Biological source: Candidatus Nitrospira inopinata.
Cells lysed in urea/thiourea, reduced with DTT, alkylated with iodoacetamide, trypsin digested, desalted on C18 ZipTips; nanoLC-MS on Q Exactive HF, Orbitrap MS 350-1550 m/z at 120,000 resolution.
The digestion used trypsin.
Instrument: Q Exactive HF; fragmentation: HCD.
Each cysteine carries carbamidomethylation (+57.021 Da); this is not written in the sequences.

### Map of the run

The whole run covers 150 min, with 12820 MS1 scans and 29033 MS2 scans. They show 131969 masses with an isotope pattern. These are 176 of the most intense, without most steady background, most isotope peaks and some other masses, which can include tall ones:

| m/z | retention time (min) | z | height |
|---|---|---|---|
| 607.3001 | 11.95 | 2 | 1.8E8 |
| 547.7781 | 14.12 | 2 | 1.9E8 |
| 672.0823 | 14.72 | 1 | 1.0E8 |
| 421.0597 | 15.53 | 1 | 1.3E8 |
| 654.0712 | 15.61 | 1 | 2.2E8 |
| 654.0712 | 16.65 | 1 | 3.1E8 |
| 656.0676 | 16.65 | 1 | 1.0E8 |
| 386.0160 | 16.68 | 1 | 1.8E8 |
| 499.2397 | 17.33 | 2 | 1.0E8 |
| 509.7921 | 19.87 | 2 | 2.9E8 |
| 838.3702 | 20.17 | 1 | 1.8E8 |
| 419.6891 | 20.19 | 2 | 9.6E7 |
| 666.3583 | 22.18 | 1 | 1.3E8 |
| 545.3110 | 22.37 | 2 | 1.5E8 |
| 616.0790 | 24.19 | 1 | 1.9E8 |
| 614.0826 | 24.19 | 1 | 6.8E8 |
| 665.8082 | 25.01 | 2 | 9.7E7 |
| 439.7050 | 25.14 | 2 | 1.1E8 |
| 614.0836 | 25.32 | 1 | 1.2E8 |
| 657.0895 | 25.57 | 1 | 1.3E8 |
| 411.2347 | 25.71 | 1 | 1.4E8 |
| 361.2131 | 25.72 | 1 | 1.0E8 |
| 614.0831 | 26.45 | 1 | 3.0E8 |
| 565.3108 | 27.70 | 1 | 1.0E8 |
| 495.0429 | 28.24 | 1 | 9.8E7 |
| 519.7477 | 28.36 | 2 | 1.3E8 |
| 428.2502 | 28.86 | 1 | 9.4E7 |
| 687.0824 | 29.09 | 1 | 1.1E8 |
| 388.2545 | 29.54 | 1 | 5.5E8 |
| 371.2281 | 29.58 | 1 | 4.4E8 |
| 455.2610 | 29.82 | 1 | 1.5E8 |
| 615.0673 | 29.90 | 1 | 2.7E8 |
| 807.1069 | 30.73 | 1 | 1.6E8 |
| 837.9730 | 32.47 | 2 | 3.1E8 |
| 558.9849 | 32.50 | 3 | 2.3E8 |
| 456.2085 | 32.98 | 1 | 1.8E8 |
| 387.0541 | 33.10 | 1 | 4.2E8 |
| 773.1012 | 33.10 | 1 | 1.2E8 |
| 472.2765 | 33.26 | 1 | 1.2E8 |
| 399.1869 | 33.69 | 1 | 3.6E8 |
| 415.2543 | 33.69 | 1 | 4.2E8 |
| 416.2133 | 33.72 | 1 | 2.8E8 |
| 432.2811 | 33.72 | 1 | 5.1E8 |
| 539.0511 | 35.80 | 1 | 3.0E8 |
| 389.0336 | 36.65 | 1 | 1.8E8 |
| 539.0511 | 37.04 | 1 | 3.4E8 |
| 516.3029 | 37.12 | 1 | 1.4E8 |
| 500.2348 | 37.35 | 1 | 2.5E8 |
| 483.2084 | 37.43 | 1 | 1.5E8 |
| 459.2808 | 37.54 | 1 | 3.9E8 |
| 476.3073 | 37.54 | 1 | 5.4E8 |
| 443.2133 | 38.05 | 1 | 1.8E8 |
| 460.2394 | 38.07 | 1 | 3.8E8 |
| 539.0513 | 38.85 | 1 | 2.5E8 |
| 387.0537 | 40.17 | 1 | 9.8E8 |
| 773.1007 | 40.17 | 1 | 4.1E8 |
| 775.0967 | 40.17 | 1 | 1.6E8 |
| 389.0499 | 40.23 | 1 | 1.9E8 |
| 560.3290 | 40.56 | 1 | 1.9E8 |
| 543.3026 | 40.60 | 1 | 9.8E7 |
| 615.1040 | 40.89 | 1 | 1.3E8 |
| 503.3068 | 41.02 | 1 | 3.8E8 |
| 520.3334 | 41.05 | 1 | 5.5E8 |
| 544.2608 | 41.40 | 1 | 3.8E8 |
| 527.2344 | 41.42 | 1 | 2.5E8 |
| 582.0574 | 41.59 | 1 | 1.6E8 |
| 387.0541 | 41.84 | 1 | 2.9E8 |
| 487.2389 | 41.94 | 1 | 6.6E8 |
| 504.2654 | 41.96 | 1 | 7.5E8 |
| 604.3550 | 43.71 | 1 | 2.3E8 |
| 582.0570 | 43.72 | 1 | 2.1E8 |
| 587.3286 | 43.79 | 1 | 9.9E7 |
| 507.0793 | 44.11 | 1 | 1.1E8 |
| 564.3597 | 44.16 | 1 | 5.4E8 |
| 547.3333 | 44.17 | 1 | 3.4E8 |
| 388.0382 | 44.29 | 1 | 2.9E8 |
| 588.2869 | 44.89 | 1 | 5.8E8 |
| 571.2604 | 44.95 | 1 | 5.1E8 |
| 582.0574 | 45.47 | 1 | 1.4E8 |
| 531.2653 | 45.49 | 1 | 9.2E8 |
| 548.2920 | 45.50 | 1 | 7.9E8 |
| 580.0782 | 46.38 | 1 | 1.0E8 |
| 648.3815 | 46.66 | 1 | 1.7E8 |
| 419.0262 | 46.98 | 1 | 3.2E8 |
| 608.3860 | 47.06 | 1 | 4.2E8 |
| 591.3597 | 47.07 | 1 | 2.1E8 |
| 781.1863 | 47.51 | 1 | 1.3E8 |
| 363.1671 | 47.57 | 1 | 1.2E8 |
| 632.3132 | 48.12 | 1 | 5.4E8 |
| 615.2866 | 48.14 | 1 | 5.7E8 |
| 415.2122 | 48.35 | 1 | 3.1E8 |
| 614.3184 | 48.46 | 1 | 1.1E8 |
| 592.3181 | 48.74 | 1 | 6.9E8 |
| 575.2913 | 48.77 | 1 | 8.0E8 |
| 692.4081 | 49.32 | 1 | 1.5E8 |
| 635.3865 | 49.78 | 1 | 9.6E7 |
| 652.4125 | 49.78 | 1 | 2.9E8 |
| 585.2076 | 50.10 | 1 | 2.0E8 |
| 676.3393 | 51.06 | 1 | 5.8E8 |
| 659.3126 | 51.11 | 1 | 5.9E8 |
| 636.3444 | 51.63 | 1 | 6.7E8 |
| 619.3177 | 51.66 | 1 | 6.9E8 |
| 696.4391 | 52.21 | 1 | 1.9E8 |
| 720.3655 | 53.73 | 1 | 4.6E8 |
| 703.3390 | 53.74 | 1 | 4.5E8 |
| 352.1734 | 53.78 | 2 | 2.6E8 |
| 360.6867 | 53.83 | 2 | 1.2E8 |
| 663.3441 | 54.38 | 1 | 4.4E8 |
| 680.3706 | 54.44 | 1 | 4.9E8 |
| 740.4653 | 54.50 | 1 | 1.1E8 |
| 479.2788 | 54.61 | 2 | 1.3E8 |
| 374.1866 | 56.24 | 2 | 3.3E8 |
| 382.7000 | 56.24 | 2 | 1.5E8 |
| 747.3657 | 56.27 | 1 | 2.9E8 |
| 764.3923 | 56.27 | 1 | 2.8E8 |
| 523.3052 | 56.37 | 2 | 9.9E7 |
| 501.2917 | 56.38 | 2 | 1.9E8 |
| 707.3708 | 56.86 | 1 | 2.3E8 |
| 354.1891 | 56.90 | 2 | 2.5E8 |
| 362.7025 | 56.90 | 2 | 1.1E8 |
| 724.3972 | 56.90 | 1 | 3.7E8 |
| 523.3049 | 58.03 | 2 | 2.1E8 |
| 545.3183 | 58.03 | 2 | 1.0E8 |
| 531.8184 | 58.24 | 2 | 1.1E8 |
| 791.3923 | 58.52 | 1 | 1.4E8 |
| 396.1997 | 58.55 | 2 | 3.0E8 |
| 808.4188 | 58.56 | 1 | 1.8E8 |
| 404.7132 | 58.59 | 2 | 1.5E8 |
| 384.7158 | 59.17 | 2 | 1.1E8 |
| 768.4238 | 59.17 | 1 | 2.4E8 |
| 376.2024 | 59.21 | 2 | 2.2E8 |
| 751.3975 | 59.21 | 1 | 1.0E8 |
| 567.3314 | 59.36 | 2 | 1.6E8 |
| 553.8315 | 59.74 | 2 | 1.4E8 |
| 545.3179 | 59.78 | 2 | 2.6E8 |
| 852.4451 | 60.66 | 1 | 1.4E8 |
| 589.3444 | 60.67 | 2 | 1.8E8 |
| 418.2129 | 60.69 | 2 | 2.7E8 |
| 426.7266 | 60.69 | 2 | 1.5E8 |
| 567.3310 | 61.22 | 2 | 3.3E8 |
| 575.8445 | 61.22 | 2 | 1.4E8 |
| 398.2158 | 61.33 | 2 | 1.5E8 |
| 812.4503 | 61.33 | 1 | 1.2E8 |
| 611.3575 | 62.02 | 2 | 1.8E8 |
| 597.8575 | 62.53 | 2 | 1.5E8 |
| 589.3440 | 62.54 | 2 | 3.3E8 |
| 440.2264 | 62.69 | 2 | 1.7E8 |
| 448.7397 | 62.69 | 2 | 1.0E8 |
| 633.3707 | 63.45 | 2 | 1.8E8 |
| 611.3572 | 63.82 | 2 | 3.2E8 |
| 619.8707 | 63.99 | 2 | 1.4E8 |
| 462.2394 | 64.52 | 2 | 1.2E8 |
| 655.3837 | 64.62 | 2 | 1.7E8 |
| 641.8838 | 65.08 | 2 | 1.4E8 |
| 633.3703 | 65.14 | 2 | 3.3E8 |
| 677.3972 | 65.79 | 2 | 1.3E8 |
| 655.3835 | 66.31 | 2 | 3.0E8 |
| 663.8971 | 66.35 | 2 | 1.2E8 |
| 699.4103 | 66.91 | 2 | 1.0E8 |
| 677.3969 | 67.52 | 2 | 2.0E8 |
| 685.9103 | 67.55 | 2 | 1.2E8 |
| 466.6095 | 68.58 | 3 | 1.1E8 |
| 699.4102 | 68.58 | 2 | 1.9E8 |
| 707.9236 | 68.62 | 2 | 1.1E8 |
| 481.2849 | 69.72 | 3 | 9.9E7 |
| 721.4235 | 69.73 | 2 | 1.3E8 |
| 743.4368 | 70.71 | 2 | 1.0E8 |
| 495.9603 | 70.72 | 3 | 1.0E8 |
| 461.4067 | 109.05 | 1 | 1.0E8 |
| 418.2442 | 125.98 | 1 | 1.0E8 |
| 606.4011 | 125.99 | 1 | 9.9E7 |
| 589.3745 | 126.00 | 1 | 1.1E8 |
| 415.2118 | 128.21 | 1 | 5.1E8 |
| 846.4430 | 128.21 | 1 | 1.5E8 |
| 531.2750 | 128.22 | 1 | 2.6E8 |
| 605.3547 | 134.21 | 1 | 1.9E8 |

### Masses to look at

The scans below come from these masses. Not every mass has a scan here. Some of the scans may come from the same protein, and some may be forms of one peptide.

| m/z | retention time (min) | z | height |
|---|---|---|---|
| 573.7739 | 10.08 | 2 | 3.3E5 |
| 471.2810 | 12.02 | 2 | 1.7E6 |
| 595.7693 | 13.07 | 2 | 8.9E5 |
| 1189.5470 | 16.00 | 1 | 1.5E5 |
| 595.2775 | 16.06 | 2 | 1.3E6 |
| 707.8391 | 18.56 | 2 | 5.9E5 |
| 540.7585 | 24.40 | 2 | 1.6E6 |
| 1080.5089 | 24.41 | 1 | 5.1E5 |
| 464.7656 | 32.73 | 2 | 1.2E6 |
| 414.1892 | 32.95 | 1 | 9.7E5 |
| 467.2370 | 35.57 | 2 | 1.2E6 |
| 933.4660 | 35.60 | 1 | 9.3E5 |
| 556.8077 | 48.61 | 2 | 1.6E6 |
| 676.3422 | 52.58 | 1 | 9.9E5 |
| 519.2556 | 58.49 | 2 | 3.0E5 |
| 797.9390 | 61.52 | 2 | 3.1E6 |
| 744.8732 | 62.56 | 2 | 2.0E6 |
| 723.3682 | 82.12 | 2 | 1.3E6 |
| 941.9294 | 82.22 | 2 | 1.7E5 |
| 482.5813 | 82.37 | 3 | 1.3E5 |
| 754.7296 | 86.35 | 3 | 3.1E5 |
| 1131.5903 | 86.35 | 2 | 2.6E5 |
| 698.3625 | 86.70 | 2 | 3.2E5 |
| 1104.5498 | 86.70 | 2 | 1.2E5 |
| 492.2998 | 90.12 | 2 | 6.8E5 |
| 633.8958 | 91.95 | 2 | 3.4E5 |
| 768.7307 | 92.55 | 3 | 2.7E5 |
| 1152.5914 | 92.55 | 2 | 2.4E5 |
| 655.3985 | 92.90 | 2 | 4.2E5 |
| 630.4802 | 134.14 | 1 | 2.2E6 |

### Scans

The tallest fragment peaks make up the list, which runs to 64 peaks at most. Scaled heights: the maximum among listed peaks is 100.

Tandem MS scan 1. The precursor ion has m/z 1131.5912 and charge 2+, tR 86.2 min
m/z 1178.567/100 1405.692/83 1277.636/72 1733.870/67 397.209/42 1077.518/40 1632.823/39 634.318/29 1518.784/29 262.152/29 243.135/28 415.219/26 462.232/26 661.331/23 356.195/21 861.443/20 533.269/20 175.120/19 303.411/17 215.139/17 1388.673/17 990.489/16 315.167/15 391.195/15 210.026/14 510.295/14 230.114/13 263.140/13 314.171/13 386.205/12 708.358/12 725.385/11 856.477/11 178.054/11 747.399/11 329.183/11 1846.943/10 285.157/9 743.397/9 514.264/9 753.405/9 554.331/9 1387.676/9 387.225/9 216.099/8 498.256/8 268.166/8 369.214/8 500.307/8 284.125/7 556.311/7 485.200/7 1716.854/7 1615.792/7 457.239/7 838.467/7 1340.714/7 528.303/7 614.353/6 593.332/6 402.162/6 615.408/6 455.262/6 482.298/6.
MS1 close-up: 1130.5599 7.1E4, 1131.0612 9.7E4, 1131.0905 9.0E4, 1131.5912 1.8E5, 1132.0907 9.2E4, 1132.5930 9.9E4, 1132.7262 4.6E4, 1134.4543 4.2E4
Annotation: 175.120 = y1 +R; 262.152 = y2 +S; 391.195 = y3 +E; 462.232 = y4 +A; 533.269 = y5 +A; 634.318 = y6 +T; 747.399 = y7 +L; 861.443 = y8 +N; 990.489 = y9 +E; 1077.518 = y10 +S; 1178.567 = y11 +T; 1277.636 = y12 +V; 1405.692 = y13 +Q; 1518.784 = y14 +L; 1632.823 = y15 +N; 1733.870 = y16 +T; 1846.943 = y17 +I; 243.135 = b2 +LE; 314.171 = b3 +A; 415.219 = b4 +T; 528.303 = b5 +I; 743.397 = b7 +TN; 856.477 = b8 +L; 1387.676 = y13-H2O; 1388.673 = y13-NH3; 1615.792 = y15-NH3; 1716.854 = y16-NH3; 397.209 = b4-H2O; 510.295 = b5-H2O; 725.385 = b7-H2O; 838.467 = b8-H2O; 215.139 = a2; 387.225 = a4; 500.307 = a5; 216.099 = TN internal; 329.183 = ITN internal; 356.195 = NLQ internal; 455.262 = NLQV internal; 457.239 = TNLQ internal
Sequences that fit:
1. LEATITNLQVTSENLTAAESR isolated at M+1, probability 99%
From: Flagellin (hag, A0A0S4KVJ2, Candidatus Nitrospira)

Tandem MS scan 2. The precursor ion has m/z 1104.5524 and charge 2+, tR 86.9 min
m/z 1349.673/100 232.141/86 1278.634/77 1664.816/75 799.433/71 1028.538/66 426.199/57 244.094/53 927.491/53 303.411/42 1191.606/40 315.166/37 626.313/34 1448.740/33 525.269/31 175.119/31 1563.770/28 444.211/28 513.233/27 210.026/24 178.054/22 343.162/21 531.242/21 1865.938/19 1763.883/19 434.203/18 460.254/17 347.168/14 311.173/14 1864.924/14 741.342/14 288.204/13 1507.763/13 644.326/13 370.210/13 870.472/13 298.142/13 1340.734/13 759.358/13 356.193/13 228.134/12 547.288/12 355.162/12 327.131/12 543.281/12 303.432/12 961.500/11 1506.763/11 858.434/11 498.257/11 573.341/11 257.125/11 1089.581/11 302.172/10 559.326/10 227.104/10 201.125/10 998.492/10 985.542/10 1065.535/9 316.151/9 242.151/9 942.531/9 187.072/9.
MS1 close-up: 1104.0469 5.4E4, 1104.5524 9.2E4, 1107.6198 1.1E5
Annotation: 175.119 = y1 +R; 232.141 = y2 +G; 347.168 = y3 +D; 460.254 = y4 +L; 573.341 = y5 +I; 799.433 = y7 +PE; 870.472 = y8 +A; 927.491 = y9 +G; 1028.538 = y10 +T; 1191.606 = y11 +Y; 1278.634 = y12 +S; 1349.673 = y13 +A; 1448.740 = y14 +V; 1563.770 = y15 +D; 1664.816 = y16 +T; 1763.883 = y17 +V; 1864.924 = y18 +T; 187.072 = b2 +DA; 244.094 = b3 +G; 343.162 = b4 +V; 444.211 = b5 +T; 543.281 = b6 +V; 644.326 = b7 +T; 759.358 = b8 +D; 426.199 = b5-H2O; 525.269 = b6-H2O; 626.313 = b7-H2O; 741.342 = b8-H2O; 315.166 = a4; 201.125 = VT internal; 227.104 = PE internal; 228.134 = AGV internal; 298.142 = APE internal; 302.172 = TVT internal; 316.151 = VTD internal; 355.162 = GAPE internal; 1865.938 = y18 13C
Sequences that fit:
1. DAGVTVTDVASYTGAPEILDGR isolated at M+1, probability 99%
From: Bifunctional purine biosynthesis protein PurH (purH, A0A0S4KW79, Candidatus Nitrospira)

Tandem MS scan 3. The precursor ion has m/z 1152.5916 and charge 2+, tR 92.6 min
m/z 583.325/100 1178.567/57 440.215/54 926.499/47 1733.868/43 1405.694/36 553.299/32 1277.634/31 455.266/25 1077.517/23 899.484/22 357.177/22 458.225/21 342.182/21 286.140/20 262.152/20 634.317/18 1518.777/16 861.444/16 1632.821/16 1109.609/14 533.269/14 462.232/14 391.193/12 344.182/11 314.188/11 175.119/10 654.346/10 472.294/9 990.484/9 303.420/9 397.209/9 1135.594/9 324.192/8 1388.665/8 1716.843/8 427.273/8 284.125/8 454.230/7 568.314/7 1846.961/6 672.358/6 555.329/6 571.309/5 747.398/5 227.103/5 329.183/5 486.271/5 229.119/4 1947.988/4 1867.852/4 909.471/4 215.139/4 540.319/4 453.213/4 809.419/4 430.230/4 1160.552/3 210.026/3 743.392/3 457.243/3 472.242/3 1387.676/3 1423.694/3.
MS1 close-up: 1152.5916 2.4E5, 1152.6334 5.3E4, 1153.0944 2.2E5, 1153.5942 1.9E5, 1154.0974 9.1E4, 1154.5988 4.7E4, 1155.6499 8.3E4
Annotation: 175.119 = y1 +R; 262.152 = y2 +S; 391.193 = y3 +E; 462.232 = y4 +A; 533.269 = y5 +A; 634.317 = y6 +T; 747.398 = y7 +L; 861.444 = y8 +N; 990.484 = y9 +E; 1077.517 = y10 +S; 1178.567 = y11 +T; 1277.634 = y12 +V; 1405.694 = y13 +Q; 1518.777 = y14 +L; 1632.821 = y15 +N; 1733.868 = y16 +T; 1846.961 = y17 +I; 1947.988 = y18 +T; 286.140 = b2 +[Carbamyl]-LE; 357.177 = b3 +A; 458.225 = b4 +T; 571.309 = b5 +I; 672.358 = b6 +T; 899.484 = b8 +NL; 1160.552 = y11-H2O; 1387.676 = y13-H2O; 1388.665 = y13-NH3; 1716.843 = y16-NH3; 440.215 = b4-H2O; 553.299 = b5-H2O; 654.346 = b6-H2O; 329.183 = a3; 430.230 = a4; 215.139 = TI internal; 457.243 = TNLQ internal
Sequences that fit:
1. [Carbamyl]-LEATITNLQVTSENLTAAESR, probability 85%
From: Flagellin (hag, A0A0S4KVJ2, Candidatus Nitrospira)

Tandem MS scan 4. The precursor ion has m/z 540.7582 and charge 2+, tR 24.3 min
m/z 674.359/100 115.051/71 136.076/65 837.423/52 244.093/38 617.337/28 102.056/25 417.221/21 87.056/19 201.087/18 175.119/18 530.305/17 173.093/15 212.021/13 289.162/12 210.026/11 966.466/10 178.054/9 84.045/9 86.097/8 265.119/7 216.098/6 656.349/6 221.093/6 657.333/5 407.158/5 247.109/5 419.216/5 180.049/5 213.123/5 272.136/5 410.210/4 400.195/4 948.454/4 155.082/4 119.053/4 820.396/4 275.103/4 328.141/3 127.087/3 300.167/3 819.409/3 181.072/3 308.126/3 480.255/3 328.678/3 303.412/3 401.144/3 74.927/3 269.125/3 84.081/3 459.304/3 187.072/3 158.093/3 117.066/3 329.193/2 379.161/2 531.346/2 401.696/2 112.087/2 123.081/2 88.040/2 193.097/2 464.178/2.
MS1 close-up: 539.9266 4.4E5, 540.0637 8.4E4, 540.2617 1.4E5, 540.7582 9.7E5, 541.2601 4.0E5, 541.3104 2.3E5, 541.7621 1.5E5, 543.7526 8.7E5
Annotation: 175.119 = y1 +R; 289.162 = y2 +N; 417.221 = y3 +Q; 530.305 = y4 +L; 617.337 = y5 +S; 674.359 = y6 +G; 837.423 = y7 +Y; 419.216 = y7++; 966.466 = y8 +E; 115.051 = b1 +[Carbamyl]-A; 244.093 = b2 +E; 407.158 = b3 +Y; 464.178 = b4 +G; 158.093 = y1-NH3; 272.136 = y2-NH3; 400.195 = y3-NH3; 300.167 = y5-H2O++; 656.349 = y6-H2O; 657.333 = y6-NH3; 328.678 = y6-H2O++; 819.409 = y7-H2O; 820.396 = y7-NH3; 410.210 = y7-H2O++; 948.454 = y8-H2O; 87.056 = a1; 216.098 = a2; 379.161 = a3; 193.097 = YG-CO internal; 221.093 = YG internal; 308.126 = YGS internal; 84.045 = Imm-E-H2O; 86.097 = Imm-L/I; 102.056 = Imm-E; 112.087 = Imm-R-NH3; 136.076 = Imm-Y
Sequences that fit:
1. [Carbamyl]-AEYGSLQNR, probability 85%
From: Flagellin (hag, A0A0S4KVJ2, Candidatus Nitrospira)

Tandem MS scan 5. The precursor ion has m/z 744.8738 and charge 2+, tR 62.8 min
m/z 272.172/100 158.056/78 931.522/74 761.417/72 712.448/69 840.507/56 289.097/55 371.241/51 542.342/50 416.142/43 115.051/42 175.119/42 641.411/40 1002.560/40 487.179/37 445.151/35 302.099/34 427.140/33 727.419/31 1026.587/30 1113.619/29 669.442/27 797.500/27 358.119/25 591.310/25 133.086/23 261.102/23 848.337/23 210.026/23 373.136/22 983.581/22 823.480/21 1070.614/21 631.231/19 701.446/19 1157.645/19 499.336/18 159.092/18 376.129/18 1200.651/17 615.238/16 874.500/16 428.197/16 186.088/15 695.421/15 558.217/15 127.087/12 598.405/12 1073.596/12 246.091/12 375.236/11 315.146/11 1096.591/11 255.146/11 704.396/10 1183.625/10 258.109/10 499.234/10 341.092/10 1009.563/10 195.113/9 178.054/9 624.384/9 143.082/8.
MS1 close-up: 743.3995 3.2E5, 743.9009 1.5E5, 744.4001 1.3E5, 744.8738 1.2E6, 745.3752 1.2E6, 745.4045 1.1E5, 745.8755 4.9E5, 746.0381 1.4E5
Annotation: 175.119 = y1 +R; 375.236 = y3 +SL; 591.310 = y5 +SE; 704.396 = y6 +L; 761.417 = y7 +G; 874.500 = y8 +L; 931.522 = y9 +G; 1002.560 = y10 +A; 1073.596 = y11 +A; 115.051 = b1 +[Carbamyl]-A; 186.088 = b2 +A; 416.142 = b4 +DD; 487.179 = b5 +A; 558.217 = b6 +A; 615.238 = b7 +G; 258.109 = DAA internal; 302.099 = ADD internal; 373.136 = ADDA internal
Sequences that fit:
1. [Carbamyl]-AADDAAGLGLSESLR, probability 85%
From: Flagellin (hag, A0A0S4KVJ2, Candidatus Nitrospira)

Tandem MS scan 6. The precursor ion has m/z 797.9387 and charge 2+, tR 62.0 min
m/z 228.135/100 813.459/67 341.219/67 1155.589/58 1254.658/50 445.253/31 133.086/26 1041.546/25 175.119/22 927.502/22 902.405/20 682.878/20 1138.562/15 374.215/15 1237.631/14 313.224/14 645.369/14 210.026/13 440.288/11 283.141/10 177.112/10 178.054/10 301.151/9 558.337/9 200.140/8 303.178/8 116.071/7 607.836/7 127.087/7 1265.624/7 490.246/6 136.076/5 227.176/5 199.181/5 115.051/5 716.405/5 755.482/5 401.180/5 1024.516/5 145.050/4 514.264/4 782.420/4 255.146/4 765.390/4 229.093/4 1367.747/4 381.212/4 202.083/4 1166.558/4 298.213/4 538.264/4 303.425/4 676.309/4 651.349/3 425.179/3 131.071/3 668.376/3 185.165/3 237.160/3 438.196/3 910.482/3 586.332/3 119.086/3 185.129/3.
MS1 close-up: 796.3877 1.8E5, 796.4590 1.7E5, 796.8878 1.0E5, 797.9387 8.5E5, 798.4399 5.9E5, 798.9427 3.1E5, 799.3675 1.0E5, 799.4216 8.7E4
Annotation: 175.119 = y1 +R; 303.178 = y2 +Q; 374.215 = y3 +A; 445.253 = y4 +A; 558.337 = y5 +I; 645.369 = y6 +S; 716.405 = y7 +A; 813.459 = y8 +P; 927.502 = y9 +N; 1041.546 = y10 +N; 1155.589 = y11 +N; 1254.658 = y12 +V; 1367.747 = y13 +I; 115.051 = b1 +[Carbamyl]-A; 228.135 = b2 +L; 341.219 = b3 +I; 440.288 = b4 +V; 668.376 = b6 +NN; 782.420 = b7 +N; 910.482 = y9-NH3; 1024.516 = y10-NH3; 1138.562 = y11-NH3; 1237.631 = y12-NH3; 651.349 = b6-NH3; 765.390 = b7-NH3; 200.140 = a2; 313.224 = a3; 185.129 = IA internal; 199.181 = LI-CO internal; 227.176 = LI internal; 229.093 = NN internal; 283.141 = NPA internal
Sequences that fit:
1. [Carbamyl]-ALIVNNNPASIAAQR, probability 85%
From: Flagellin (hag, A0A0S4KVJ2, Candidatus Nitrospira)

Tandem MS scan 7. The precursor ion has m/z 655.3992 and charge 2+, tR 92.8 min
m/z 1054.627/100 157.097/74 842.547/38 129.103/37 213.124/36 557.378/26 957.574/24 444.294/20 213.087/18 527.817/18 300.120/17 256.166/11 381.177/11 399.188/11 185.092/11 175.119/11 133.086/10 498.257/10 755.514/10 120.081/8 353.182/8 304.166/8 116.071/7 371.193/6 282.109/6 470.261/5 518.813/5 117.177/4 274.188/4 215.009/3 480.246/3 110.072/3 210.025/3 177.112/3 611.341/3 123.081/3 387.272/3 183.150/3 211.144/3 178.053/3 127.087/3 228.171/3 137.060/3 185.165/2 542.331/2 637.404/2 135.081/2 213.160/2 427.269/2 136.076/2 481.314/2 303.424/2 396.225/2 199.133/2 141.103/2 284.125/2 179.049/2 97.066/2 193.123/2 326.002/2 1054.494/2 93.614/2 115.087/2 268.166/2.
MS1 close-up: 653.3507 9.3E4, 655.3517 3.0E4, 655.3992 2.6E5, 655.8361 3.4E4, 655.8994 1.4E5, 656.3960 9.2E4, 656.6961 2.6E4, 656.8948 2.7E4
Annotation: 175.119 = y1 +R; 274.188 = y2 +V; 387.272 = y3 +L; 444.294 = y4 +G; 557.378 = y5 +I; 755.514 = y7 +VV; 842.547 = y8 +S; 957.574 = y9 +D; 1054.627 = y10 +P; 527.817 = y10++; 157.097 = b1 +[Carbamyl]-L; 256.166 = b2 +V; 427.269 = y4-NH3; 518.813 = y10-H2O++; 129.103 = a1; 228.171 = a2; 185.092 = PD-CO internal; 185.165 = VI-CO internal; 213.087 = PD internal; 213.160 = VI internal; 282.109 = PDS-H2O internal; 300.120 = PDS internal; 399.188 = VPDS internal; 498.257 = PDSVV internal; 611.341 = PDSVVI internal
Sequences that fit:
1. [Carbamyl]-LVPDSVVIGLVR, probability 90%
From: Adenylate kinase (adk, A0A0S4KQT4, Candidatus Nitrospira)

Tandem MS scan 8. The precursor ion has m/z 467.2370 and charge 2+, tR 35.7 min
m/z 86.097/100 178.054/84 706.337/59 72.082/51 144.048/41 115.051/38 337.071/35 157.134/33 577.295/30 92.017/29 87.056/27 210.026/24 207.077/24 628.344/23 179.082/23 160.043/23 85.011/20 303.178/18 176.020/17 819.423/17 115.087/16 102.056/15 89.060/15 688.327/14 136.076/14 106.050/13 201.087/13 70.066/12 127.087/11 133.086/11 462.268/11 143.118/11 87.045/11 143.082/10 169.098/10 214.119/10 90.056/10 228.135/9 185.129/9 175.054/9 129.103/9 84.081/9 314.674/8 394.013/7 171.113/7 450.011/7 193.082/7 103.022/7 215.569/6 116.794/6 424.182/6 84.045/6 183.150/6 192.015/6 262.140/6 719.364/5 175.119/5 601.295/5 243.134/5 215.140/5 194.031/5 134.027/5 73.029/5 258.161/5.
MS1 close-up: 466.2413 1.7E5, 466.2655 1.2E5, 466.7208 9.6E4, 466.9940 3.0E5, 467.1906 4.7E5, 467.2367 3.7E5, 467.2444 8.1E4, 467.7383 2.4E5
Annotation: 106.050 = y1 +S; 193.082 = y2 +S; 462.268 = y4 +RL; 577.295 = y5 +D; 706.337 = y6 +E; 819.423 = y7 +L; 115.051 = b1 +[Carbamyl]-A; 228.135 = b2 +L; 688.327 = y6-H2O; 87.056 = a1; 84.045 = Imm-E-H2O; 86.097 = Imm-L/I; 102.056 = Imm-E
Sequences that fit:
1. [Carbamyl]-ALEDRLSS, probability 90%
From: CBS domain-containing protein (NITINOP_1780, A0A0S4KQN3, Candidatus Nitrospira)

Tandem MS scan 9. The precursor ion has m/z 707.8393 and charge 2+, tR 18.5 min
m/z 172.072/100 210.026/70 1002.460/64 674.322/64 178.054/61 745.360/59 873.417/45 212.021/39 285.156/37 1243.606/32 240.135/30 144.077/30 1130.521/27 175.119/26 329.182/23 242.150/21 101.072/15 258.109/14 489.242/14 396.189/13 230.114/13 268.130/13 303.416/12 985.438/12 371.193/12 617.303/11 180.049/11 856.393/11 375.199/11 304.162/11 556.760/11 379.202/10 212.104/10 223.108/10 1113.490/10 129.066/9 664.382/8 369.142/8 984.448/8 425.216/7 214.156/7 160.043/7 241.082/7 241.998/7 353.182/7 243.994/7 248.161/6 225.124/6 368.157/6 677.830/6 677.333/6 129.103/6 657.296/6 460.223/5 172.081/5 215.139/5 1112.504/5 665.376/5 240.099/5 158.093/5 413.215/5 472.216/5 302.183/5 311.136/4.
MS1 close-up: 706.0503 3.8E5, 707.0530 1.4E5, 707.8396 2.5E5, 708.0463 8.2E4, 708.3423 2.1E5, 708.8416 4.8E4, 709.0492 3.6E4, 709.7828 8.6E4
Annotation: 175.119 = y1 +R; 304.162 = y2 +E; 375.199 = y3 +A; 489.242 = y4 +N; 617.303 = y5 +Q; 674.322 = y6 +G; 745.360 = y7 +A; 873.417 = y8 +Q; 1002.460 = y9 +E; 1130.521 = y10 +Q; 1243.606 = y11 +L; 172.072 = b1 +[Carbamyl]-Q; 285.156 = b2 +L; 413.215 = b3 +Q; 158.093 = y1-NH3; 472.216 = y4-NH3; 657.296 = y6-NH3; 856.393 = y8-NH3; 984.448 = y9-H2O; 985.438 = y9-NH3; 1112.504 = y10-H2O; 1113.490 = y10-NH3; 556.760 = y10-H2O++; 268.130 = b2-NH3; 396.189 = b3-NH3; 144.077 = a1; 129.066 = AG internal; 214.156 = LQ-CO internal; 230.114 = QE-CO internal; 240.099 = QE-H2O internal; 242.150 = LQ internal; 258.109 = QE internal; 353.182 = LQE-H2O internal; 371.193 = LQE internal; 101.072 = Imm-Q
Sequences that fit:
1. [Carbamyl]-QLQEQAGQNAER, probability 90%
From: MotA/TolQ/ExbB proton channel domain-containing protein (NITINOP_0759, A0A0S4KTK6, Candidatus Nitrospira)

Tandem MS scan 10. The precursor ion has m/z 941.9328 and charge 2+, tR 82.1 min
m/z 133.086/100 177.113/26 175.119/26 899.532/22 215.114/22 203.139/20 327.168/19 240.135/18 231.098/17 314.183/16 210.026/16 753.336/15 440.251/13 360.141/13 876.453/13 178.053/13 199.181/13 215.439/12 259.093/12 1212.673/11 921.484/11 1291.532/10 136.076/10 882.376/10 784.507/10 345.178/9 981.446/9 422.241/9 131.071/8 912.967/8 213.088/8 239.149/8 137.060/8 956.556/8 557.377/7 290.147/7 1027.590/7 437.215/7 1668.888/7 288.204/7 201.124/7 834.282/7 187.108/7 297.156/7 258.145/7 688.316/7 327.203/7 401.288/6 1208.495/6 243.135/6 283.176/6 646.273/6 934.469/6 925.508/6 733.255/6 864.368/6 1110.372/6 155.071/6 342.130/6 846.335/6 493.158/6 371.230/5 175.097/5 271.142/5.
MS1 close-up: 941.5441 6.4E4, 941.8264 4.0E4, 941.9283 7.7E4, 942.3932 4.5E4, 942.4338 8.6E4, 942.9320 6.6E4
Annotation: 203.139 = y2 +IA; 258.145 = b3 +ASV; 345.178 = b4 +S; 688.316 = b7 +IDD; 1208.495 = b11; 240.135 = b3-H2O; 327.168 = b4-H2O; 440.251 = b5-H2O; 1291.532 = b12-H2O
Sequences that fit:
1. ASVSIDDFDEETEELIA, probability 90%
From: CBS domain-containing protein (NITINOP_1780, A0A0S4KQN3, Candidatus Nitrospira)

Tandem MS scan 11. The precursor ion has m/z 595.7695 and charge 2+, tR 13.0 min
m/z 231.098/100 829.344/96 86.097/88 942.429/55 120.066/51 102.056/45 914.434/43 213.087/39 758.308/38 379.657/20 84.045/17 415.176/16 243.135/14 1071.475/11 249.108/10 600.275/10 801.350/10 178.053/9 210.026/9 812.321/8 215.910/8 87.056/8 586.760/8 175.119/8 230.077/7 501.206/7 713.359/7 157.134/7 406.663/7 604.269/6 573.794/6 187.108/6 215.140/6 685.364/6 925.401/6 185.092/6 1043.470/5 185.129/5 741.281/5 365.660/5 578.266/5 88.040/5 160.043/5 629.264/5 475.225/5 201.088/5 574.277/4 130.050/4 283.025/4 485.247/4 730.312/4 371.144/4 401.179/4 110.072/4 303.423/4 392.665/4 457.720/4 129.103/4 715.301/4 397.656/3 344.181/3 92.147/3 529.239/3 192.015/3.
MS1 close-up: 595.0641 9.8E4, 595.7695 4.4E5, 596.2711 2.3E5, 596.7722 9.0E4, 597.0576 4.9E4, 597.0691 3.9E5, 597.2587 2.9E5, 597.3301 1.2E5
Annotation: 120.066 = y1 +T; 249.108 = y2 +E; 230.077 = b2 +ND; 501.206 = b4 +DR; 629.264 = b5 +Q; 758.308 = b6 +E; 379.657 = b6++; 829.344 = b7 +A; 415.176 = b7++; 942.429 = b8 +I; 1071.475 = b9 +E; 102.056 = y1-H2O; 231.098 = y2-H2O; 344.181 = y3-H2O; 741.281 = b6-NH3; 371.144 = b6-NH3++; 812.321 = b7-NH3; 406.663 = b7-NH3++; 925.401 = b8-NH3; 87.056 = a1; 730.312 = a6; 801.350 = a7; 914.434 = a8; 1043.470 = a9; 586.760 = prec-H2O++; 157.134 = AI-CO internal; 185.129 = AI internal; 201.088 = EA internal; 215.140 = IE-CO internal; 243.135 = IE internal; 485.247 = RQEA internal; 529.239 = DRQE internal; 84.045 = Imm-E-H2O; 86.097 = Imm-L/I; 88.040 = Imm-D
Sequences that fit:
1. NDDRQEAIET, probability 99%
From: Adenylate kinase (adk, A0A0S4KQT4, Candidatus Nitrospira)

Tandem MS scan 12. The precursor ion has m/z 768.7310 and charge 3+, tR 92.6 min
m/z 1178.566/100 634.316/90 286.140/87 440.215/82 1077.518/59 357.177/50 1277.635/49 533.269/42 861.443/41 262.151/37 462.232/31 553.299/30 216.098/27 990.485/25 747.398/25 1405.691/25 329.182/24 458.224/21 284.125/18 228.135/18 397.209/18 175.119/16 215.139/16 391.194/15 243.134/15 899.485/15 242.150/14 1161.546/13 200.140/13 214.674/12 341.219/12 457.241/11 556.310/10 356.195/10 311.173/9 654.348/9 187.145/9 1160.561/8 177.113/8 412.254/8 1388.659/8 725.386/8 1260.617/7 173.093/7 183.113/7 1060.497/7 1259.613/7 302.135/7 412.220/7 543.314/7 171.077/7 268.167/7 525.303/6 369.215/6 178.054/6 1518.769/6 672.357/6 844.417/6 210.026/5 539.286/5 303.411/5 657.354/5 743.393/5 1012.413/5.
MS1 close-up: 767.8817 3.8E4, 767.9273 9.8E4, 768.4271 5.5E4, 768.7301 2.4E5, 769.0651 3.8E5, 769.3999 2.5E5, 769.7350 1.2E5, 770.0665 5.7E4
Same neutral mass as scan 3, in a different charge state and at about the same time. Shared peaks include scan 3's y7, y8, y9, y10, y11, y12, y13 and y14.
Annotation: 175.119 = y1 +R; 262.151 = y2 +S; 391.194 = y3 +E; 462.232 = y4 +A; 533.269 = y5 +A; 634.316 = y6 +T; 747.398 = y7 +L; 861.443 = y8 +N; 990.485 = y9 +E; 1077.518 = y10 +S; 1178.566 = y11 +T; 1277.635 = y12 +V; 1405.691 = y13 +Q; 1518.769 = y14 +L; 286.140 = b2 +[Carbamyl]-LE; 357.177 = b3 +A; 458.224 = b4 +T; 672.357 = b6 +IT; 899.485 = b8 +NL; 844.417 = y8-NH3; 1060.497 = y10-NH3; 1160.561 = y11-H2O; 1161.546 = y11-NH3; 1259.613 = y12-H2O; 1260.617 = y12-NH3; 1388.659 = y13-NH3; 440.215 = b4-H2O; 553.299 = b5-H2O; 654.348 = b6-H2O; 329.182 = a3; 173.093 = AT internal; 187.145 = TI-CO internal; 200.140 = NL-CO internal; 215.139 = TI internal; 216.098 = TN internal; 228.135 = NL internal; 242.150 = LQ internal; 284.125 = EAT-H2O internal; 302.135 = EAT internal; 341.219 = LQV internal; 356.195 = NLQ internal; 457.241 = TNLQ internal
Sequences that fit:
1. [Carbamyl]-LEATITNLQVTSENLTAAESR, probability 85%
From: Flagellin (hag, A0A0S4KVJ2, Candidatus Nitrospira)

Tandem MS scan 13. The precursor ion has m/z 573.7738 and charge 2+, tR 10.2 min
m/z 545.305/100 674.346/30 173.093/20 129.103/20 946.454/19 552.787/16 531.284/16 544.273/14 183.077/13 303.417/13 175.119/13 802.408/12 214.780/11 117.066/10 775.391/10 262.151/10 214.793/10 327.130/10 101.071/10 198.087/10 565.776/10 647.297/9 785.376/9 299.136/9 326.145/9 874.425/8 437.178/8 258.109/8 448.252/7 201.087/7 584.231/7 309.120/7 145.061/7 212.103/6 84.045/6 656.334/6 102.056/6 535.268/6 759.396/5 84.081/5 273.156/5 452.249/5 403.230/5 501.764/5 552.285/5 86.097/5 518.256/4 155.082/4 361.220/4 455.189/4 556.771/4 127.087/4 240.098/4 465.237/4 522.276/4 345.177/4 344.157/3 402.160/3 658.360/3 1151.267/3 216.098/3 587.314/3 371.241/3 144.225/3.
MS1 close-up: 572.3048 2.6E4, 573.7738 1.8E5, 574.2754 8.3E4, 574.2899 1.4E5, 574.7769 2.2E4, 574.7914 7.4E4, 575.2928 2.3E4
Annotation: 175.119 = y1 +R; 262.151 = y2 +S; 361.220 = y3 +V; 448.252 = y4 +S; 545.305 = y5 +P; 273.156 = y5++; 674.346 = y6 +E; 802.408 = y7 +Q; 946.454 = y9 +GS; 201.087 = b2 +EA; 258.109 = b3 +G; 656.334 = y6-H2O; 785.376 = y7-NH3; 183.077 = b2-H2O; 240.098 = b3-H2O; 327.130 = b4-H2O; 455.189 = b5-H2O; 584.231 = b6-H2O; 102.056 = a1; 173.093 = a2; 117.066 = GS-CO internal; 145.061 = GS internal; 198.087 = SQ-H2O internal; 216.098 = SQ internal; 344.157 = AGSQ internal; 402.160 = GSQE internal; 84.045 = Imm-E-H2O; 101.071 = Imm-Q
Sequences that fit:
1. EAGSQEPSVSR, probability 99%
From: Bifunctional purine biosynthesis protein PurH (purH, A0A0S4KW79, Candidatus Nitrospira)

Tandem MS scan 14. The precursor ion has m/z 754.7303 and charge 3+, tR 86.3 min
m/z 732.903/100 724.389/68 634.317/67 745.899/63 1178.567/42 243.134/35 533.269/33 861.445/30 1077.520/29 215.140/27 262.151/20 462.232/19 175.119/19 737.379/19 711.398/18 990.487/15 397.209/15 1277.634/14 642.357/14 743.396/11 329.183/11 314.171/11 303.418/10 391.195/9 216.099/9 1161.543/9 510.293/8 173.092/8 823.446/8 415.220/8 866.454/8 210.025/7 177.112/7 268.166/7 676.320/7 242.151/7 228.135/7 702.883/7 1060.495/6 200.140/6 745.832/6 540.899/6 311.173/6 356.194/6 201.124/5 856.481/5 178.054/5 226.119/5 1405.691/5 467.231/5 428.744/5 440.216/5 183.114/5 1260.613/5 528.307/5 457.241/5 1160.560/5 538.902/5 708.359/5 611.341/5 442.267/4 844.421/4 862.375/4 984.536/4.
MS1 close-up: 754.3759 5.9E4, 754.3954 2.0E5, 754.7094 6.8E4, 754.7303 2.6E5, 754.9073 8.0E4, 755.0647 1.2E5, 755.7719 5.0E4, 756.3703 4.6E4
Annotation: 175.119 = y1 +R; 262.151 = y2 +S; 391.195 = y3 +E; 462.232 = y4 +A; 533.269 = y5 +A; 634.317 = y6 +T; 861.445 = y8 +NL; 990.487 = y9 +E; 1077.520 = y10 +S; 1178.567 = y11 +T; 1277.634 = y12 +V; 1405.691 = y13 +Q; 243.134 = b2 +LE; 314.171 = b3 +A; 415.220 = b4 +T; 528.307 = b5 +I; 743.396 = b7 +TN; 856.481 = b8 +L; 984.536 = b9 +Q; 844.421 = y8-NH3; 1060.495 = y10-NH3; 1160.560 = y11-H2O; 1161.543 = y11-NH3; 1260.613 = y12-NH3; 397.209 = b4-H2O; 510.293 = b5-H2O; 611.341 = b6-H2O; 215.140 = a2; 173.092 = AT internal; 183.114 = VT-H2O internal; 200.140 = NL-CO internal; 201.124 = VT internal; 216.099 = TN internal; 228.135 = NL internal; 242.151 = LQ internal; 311.173 = ITN-H2O internal; 329.183 = ITN internal; 356.194 = NLQ internal; 442.267 = ITNL internal; 457.241 = TNLQ internal
Sequences that fit:
1. LEATITNLQVTSENLTAAESR isolated at M+1, probability 99%
From: Flagellin (hag, A0A0S4KVJ2, Candidatus Nitrospira)

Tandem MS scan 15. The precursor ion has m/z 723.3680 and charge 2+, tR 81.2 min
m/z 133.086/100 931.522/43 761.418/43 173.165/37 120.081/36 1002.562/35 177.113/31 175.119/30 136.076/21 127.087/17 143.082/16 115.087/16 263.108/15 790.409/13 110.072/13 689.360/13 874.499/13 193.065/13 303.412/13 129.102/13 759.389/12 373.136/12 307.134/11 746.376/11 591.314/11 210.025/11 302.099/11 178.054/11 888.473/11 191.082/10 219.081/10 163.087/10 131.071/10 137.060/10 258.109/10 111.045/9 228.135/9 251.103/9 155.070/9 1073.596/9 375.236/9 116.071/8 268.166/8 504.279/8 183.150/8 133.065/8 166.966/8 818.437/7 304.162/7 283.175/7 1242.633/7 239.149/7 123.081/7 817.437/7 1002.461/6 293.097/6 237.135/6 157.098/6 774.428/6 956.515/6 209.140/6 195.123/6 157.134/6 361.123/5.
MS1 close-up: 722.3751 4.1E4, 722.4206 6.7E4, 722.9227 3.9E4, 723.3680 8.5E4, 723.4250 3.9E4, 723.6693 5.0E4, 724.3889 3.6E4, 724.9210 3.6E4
Compared with scan 5, the neutral mass is about 43.01 Da lighter. The peaks in common include scan 5's y1, y3, y5, y7, y8, y9, y10 and y11. Moved by the same mass: scan 5's b2 to 143.082, b4 to 373.136.
Annotation: 175.119 = y1 +R; 375.236 = y3 +SL; 504.279 = y4 +E; 591.314 = y5 +S; 761.418 = y7 +GL; 874.499 = y8 +L; 931.522 = y9 +G; 1002.562 = y10 +A; 1073.596 = y11 +A; 143.082 = b2 +AA; 258.109 = b3 +D; 373.136 = b4 +D; 115.087 = a2; 228.135 = GLG internal; 302.099 = ADD internal
Sequences that fit:
1. AADDAAGLGLSESLR, probability 99%
From: Flagellin (hag, A0A0S4KVJ2, Candidatus Nitrospira)

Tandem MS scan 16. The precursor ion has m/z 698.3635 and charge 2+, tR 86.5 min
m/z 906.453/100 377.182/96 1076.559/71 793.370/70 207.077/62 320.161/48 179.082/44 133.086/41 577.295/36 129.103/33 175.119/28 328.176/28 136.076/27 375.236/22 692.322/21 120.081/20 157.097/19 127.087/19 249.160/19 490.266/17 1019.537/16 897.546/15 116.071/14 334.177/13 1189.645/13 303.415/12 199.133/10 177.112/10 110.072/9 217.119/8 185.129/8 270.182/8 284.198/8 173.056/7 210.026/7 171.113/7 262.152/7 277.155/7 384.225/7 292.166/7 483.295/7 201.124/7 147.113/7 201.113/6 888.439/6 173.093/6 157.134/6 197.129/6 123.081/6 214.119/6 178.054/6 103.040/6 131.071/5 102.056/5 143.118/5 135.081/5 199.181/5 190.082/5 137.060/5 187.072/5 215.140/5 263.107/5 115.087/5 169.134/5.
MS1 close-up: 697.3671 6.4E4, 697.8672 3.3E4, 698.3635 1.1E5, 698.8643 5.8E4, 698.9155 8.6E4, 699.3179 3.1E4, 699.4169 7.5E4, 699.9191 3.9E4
Annotation: 175.119 = y1 +R; 262.152 = y2 +S; 375.236 = y3 +L; 577.295 = y5 +SD; 692.322 = y6 +D; 793.370 = y7 +T; 1019.537 = y9 +II; 1076.559 = y10 +G; 1189.645 = y11 +I; 207.077 = b1 +[Carbamyl]-Y; 320.161 = b2 +I; 377.182 = b3 +G; 490.266 = b4 +I; 906.453 = b8; 888.439 = b8-H2O; 179.082 = a1; 292.166 = a2; 143.118 = IG-CO internal; 171.113 = IG internal; 197.129 = IT-H2O internal; 201.124 = LS internal; 215.140 = IT internal; 284.198 = IGI internal; 136.076 = Imm-Y
Sequences that fit:
1. [Carbamyl]-YIGIITDSDLSR, probability 90%
From: CBS domain-containing protein (NITINOP_1780, A0A0S4KQN3, Candidatus Nitrospira)

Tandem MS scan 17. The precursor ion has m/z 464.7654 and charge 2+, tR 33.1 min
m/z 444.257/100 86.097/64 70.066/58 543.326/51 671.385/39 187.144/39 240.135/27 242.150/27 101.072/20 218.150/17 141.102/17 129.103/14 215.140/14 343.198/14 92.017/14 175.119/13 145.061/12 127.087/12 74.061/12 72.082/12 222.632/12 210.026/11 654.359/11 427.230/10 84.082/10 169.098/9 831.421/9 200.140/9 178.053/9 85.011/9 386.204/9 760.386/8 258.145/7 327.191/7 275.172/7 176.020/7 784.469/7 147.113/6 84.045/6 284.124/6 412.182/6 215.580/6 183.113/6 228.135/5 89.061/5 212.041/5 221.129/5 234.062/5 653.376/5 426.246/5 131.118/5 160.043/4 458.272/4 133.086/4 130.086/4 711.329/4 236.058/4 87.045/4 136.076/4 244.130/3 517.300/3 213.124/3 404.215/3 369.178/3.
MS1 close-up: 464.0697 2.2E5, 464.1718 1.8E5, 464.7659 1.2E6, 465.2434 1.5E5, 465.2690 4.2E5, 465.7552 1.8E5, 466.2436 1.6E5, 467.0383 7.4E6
Annotation: 175.119 = y1 +R; 444.257 = y4 +PTA; 222.632 = y4++; 543.326 = y5 +V; 671.385 = y6 +Q; 784.469 = y7 +L; 145.061 = b1 +[Carbamyl]-T; 258.145 = b2 +L; 386.204 = b3 +Q; 426.246 = y4-H2O; 427.230 = y4-NH3; 653.376 = y6-H2O; 654.359 = y6-NH3; 327.191 = y6-H2O++; 240.135 = b2-H2O; 369.178 = b3-NH3; 200.140 = QV-CO internal; 228.135 = QV internal; 242.150 = LQ internal; 70.066 = Imm-P; 72.082 = Imm-V; 74.061 = Imm-T; 84.045 = Imm-Q-NH3; 86.097 = Imm-L/I; 101.072 = Imm-Q
Sequences that fit:
1. [Carbamyl]-TLQVPTAR, probability 85%
From: Bifunctional purine biosynthesis protein PurH (purH, A0A0S4KW79, Candidatus Nitrospira)

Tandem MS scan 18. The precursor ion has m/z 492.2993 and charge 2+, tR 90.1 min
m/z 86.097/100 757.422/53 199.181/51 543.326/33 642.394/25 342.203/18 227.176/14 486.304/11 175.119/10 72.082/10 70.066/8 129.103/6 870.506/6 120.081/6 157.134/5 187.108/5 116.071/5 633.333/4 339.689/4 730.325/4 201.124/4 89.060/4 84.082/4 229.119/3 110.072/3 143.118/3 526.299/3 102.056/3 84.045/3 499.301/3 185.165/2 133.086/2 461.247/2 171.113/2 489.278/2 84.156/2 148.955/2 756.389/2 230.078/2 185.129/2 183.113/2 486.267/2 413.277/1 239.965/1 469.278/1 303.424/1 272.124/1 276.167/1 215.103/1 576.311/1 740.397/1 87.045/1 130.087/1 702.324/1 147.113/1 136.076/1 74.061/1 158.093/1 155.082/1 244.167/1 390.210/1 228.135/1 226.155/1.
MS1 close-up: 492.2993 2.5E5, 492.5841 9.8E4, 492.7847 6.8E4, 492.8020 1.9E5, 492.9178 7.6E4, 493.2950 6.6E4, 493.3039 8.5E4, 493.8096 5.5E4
Annotation: 175.119 = y1 +R; 276.167 = y2 +T; 486.304 = y4 +PL; 543.326 = y5 +G; 642.394 = y6 +V; 757.422 = y7 +D; 870.506 = y8 +L; 227.176 = b2 +LL; 342.203 = b3 +D; 158.093 = y1-NH3; 469.278 = y4-NH3; 526.299 = y5-NH3; 740.397 = y7-NH3; 199.181 = a2; 155.082 = GP internal; 187.108 = DV-CO internal; 201.124 = LD-CO internal; 215.103 = DV internal; 229.119 = LD internal; 272.124 = DVG internal; 70.066 = Imm-P; 72.082 = Imm-V; 74.061 = Imm-T; 86.097 = Imm-L/I
Sequences that fit:
1. LLDVGPLTR, probability 99%
From: Bifunctional purine biosynthesis protein PurH (purH, A0A0S4KW79, Candidatus Nitrospira)

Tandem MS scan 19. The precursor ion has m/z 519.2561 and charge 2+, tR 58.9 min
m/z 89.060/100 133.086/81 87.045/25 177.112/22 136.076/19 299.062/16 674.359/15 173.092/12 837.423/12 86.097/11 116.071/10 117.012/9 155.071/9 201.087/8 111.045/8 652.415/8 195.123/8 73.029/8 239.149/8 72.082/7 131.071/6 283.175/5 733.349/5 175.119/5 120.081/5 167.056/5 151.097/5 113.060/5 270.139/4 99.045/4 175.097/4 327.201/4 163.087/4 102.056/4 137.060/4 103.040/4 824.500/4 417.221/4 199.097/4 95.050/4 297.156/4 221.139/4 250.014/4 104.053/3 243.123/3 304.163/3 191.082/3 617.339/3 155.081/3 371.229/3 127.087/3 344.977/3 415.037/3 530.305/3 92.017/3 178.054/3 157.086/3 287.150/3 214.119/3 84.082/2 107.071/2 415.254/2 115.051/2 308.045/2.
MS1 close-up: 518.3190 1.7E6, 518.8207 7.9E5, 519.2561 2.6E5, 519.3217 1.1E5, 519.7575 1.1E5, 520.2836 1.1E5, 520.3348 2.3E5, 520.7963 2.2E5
Against scan 4, the neutral mass is about 43.00 Da lighter. Shared peaks include that scan's y1, y3, y4, y5, y6 and y7. Shifted by that mass: scan 4's b2 to 201.087.
Annotation: 175.119 = y1 +R; 417.221 = y3 +QN; 530.305 = y4 +L; 617.339 = y5 +S; 674.359 = y6 +G; 837.423 = y7 +Y; 201.087 = b2 +AE; 173.092 = a2; 86.097 = Imm-L/I; 102.056 = Imm-E; 136.076 = Imm-Y
Sequences that fit:
1. AEYGSLQNR, probability 99%
From: Flagellin (hag, A0A0S4KVJ2, Candidatus Nitrospira)

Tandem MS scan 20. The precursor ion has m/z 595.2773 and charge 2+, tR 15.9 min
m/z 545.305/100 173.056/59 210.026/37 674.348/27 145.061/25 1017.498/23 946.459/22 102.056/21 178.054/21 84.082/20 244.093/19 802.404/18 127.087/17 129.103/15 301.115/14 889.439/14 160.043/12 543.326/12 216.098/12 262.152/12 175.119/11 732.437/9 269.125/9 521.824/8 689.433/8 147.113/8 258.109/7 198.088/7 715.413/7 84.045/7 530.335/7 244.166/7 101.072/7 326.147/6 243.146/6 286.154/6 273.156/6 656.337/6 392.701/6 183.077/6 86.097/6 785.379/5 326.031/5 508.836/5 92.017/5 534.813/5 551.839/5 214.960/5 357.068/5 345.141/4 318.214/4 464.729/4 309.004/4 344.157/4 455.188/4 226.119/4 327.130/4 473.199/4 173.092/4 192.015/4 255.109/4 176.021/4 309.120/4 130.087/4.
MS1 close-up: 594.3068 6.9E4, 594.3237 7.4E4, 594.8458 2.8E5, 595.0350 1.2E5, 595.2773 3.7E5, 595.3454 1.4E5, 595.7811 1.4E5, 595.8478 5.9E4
Against scan 13, this peptide measures about 43.01 Da heavier. The peaks in common include that scan's y1, y2, y5, y5++, y6, y7 and y9. Moved by the same mass: scan 13's b2 to 244.093, b3 to 301.115.
Annotation: 175.119 = y1 +R; 262.152 = y2 +S; 545.305 = y5 +PSV; 273.156 = y5++; 674.348 = y6 +E; 802.404 = y7 +Q; 889.439 = y8 +S; 946.459 = y9 +G; 1017.498 = y10 +A; 173.056 = b1 +[Carbamyl]-E; 244.093 = b2 +A; 301.115 = b3 +G; 656.337 = y6-H2O; 785.379 = y7-NH3; 392.701 = y7-H2O++; 464.729 = y9-H2O++; 145.061 = a1; 216.098 = a2; 258.109 = QE internal; 327.130 = SQE-H2O internal; 344.157 = AGSQ internal; 345.141 = SQE internal; 84.045 = Imm-E-H2O; 101.072 = Imm-Q; 102.056 = Imm-E
Sequences that fit:
1. [Carbamyl]-EAGSQEPSVSR, probability 90%
From: Bifunctional purine biosynthesis protein PurH (purH, A0A0S4KW79, Candidatus Nitrospira)

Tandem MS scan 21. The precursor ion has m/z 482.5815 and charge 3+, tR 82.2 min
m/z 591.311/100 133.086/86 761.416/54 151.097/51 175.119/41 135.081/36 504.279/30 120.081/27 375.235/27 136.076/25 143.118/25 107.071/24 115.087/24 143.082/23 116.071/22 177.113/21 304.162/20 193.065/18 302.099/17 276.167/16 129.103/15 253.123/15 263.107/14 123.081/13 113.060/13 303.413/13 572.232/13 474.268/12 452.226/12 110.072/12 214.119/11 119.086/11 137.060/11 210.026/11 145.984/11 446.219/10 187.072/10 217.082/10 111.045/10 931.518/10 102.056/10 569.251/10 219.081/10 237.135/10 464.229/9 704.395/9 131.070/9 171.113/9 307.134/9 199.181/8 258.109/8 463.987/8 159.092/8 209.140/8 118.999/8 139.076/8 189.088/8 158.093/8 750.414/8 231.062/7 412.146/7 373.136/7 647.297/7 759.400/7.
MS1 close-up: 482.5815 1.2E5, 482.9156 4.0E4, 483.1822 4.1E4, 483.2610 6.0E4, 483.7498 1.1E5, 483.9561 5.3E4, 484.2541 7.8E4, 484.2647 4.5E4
Same neutral mass as scan 15, in a different charge state. Shared peaks include that scan's b3, b4, y1, y3, y4, y5, y7 and y9.
Annotation: 175.119 = y1 +R; 375.235 = y3 +SL; 504.279 = y4 +E; 591.311 = y5 +S; 704.395 = y6 +L; 761.416 = y7 +G; 931.518 = y9 +GL; 143.082 = b2 +AA; 258.109 = b3 +D; 373.136 = b4 +D; 572.232 = b7 +AAG; 158.093 = y1-NH3; 115.087 = a2; 302.099 = ADD internal; 102.056 = Imm-E
Sequences that fit:
1. AADDAAGLGLSESLR, probability 99%
From: Flagellin (hag, A0A0S4KVJ2, Candidatus Nitrospira)

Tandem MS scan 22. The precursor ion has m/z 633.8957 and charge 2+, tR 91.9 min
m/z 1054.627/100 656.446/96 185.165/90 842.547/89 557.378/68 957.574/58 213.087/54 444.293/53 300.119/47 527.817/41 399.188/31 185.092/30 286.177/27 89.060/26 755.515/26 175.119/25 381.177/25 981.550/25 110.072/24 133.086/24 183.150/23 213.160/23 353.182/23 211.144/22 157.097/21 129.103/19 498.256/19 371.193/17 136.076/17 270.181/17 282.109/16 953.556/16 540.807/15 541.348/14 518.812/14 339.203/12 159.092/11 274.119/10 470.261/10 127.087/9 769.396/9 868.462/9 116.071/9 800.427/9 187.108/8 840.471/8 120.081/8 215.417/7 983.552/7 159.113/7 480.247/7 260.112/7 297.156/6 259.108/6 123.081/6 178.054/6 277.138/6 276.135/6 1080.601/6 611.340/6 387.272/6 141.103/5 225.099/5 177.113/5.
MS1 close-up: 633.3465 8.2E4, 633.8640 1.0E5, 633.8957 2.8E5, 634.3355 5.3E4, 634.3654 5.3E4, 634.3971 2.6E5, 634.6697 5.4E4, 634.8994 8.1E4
Compared with scan 7, this peptide measures about 43.01 Da lighter. Shared peaks include that scan's y3, y4, y5, y7, y8, y9, y10 and y10++. Moved by the same mass: that scan's b2 to 213.160.
Annotation: 175.119 = y1 +R; 387.272 = y3 +LV; 444.293 = y4 +G; 557.378 = y5 +I; 656.446 = y6 +V; 755.515 = y7 +V; 842.547 = y8 +S; 957.574 = y9 +D; 1054.627 = y10 +P; 527.817 = y10++; 213.160 = b2 +LV; 611.340 = b6; 518.812 = y10-H2O++; 185.165 = a2; 159.113 = SV-CO internal; 185.092 = PD-CO internal; 187.108 = SV internal; 213.087 = PD internal; 270.181 = VIG internal; 282.109 = PDS-H2O internal; 286.177 = SVV internal; 300.119 = PDS internal; 399.188 = VPDS internal; 498.256 = PDSVV internal
Sequences that fit:
1. LVPDSVVIGLVR, probability 99%
From: Adenylate kinase (adk, A0A0S4KQT4, Candidatus Nitrospira)

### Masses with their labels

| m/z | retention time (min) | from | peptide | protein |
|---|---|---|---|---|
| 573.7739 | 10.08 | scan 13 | EAGSQEPSVSR | purH |
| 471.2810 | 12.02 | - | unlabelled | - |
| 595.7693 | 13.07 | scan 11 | NDDRQEAIET | adk |
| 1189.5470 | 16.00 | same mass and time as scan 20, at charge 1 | [Carbamyl]-EAGSQEPSVSR | purH |
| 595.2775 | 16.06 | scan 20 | [Carbamyl]-EAGSQEPSVSR | purH |
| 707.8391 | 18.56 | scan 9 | [Carbamyl]-QLQEQAGQNAER | MotA/TolQ/ExbB proton channel domain-containing protein (A0A0S4KTK6) |
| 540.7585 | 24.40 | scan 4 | [Carbamyl]-AEYGSLQNR | hag |
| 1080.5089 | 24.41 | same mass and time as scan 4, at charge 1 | [Carbamyl]-AEYGSLQNR | hag |
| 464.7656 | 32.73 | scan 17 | [Carbamyl]-TLQVPTAR | purH |
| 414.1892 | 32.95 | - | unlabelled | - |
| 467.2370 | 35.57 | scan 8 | [Carbamyl]-ALEDRLSS | CBS domain-containing protein (A0A0S4KQN3) |
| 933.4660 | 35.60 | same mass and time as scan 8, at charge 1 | [Carbamyl]-ALEDRLSS | CBS domain-containing protein (A0A0S4KQN3) |
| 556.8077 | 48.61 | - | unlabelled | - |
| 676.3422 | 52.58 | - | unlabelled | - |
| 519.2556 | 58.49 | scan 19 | AEYGSLQNR | hag |
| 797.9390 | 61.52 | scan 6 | [Carbamyl]-ALIVNNNPASIAAQR | hag |
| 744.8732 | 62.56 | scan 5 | [Carbamyl]-AADDAAGLGLSESLR | hag |
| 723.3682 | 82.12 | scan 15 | AADDAAGLGLSESLR | hag |
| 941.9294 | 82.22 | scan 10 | ASVSIDDFDEETEELIA | CBS domain-containing protein (A0A0S4KQN3) |
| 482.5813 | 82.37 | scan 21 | AADDAAGLGLSESLR | hag |
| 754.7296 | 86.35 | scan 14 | LEATITNLQVTSENLTAAESR isolated at M+1 | hag |
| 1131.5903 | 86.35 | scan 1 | LEATITNLQVTSENLTAAESR isolated at M+1 | hag |
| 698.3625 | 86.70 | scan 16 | [Carbamyl]-YIGIITDSDLSR | CBS domain-containing protein (A0A0S4KQN3) |
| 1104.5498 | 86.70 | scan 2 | DAGVTVTDVASYTGAPEILDGR isolated at M+1 | purH |
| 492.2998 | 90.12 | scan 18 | LLDVGPLTR | purH |
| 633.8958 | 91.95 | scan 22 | LVPDSVVIGLVR | adk |
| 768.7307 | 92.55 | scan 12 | [Carbamyl]-LEATITNLQVTSENLTAAESR | hag |
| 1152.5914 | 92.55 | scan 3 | [Carbamyl]-LEATITNLQVTSENLTAAESR | hag |
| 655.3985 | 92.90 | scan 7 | [Carbamyl]-LVPDSVVIGLVR | adk |
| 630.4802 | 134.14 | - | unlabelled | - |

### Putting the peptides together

- Scans 1, 3, 4, 5, 6, 12, 14, 15, 19 and 21: 4 peptides of Flagellin (hag, A0A0S4KVJ2, Candidatus Nitrospira). These scans cover residues 2-16, 41-55 and 203-232 of its 275 residues.
- Scans 2, 13, 17, 18 and 20: 4 peptides of Bifunctional purine biosynthesis protein PurH (purH, A0A0S4KW79, Candidatus Nitrospira). These scans cover residues 43-64, 231-241, 353-361 and 391-398 of its 517 residues.
- Scans 7, 11 and 22: 2 peptides of Adenylate kinase (adk, A0A0S4KQT4, Candidatus Nitrospira). These scans cover residues 58-69 and 161-170 of its 218 residues.
- Scans 8, 10 and 16: 3 peptides of CBS domain-containing protein (NITINOP_1780, A0A0S4KQN3, Candidatus Nitrospira). These scans cover residues 38-54, 173-184 and 250-257 of its 257 residues.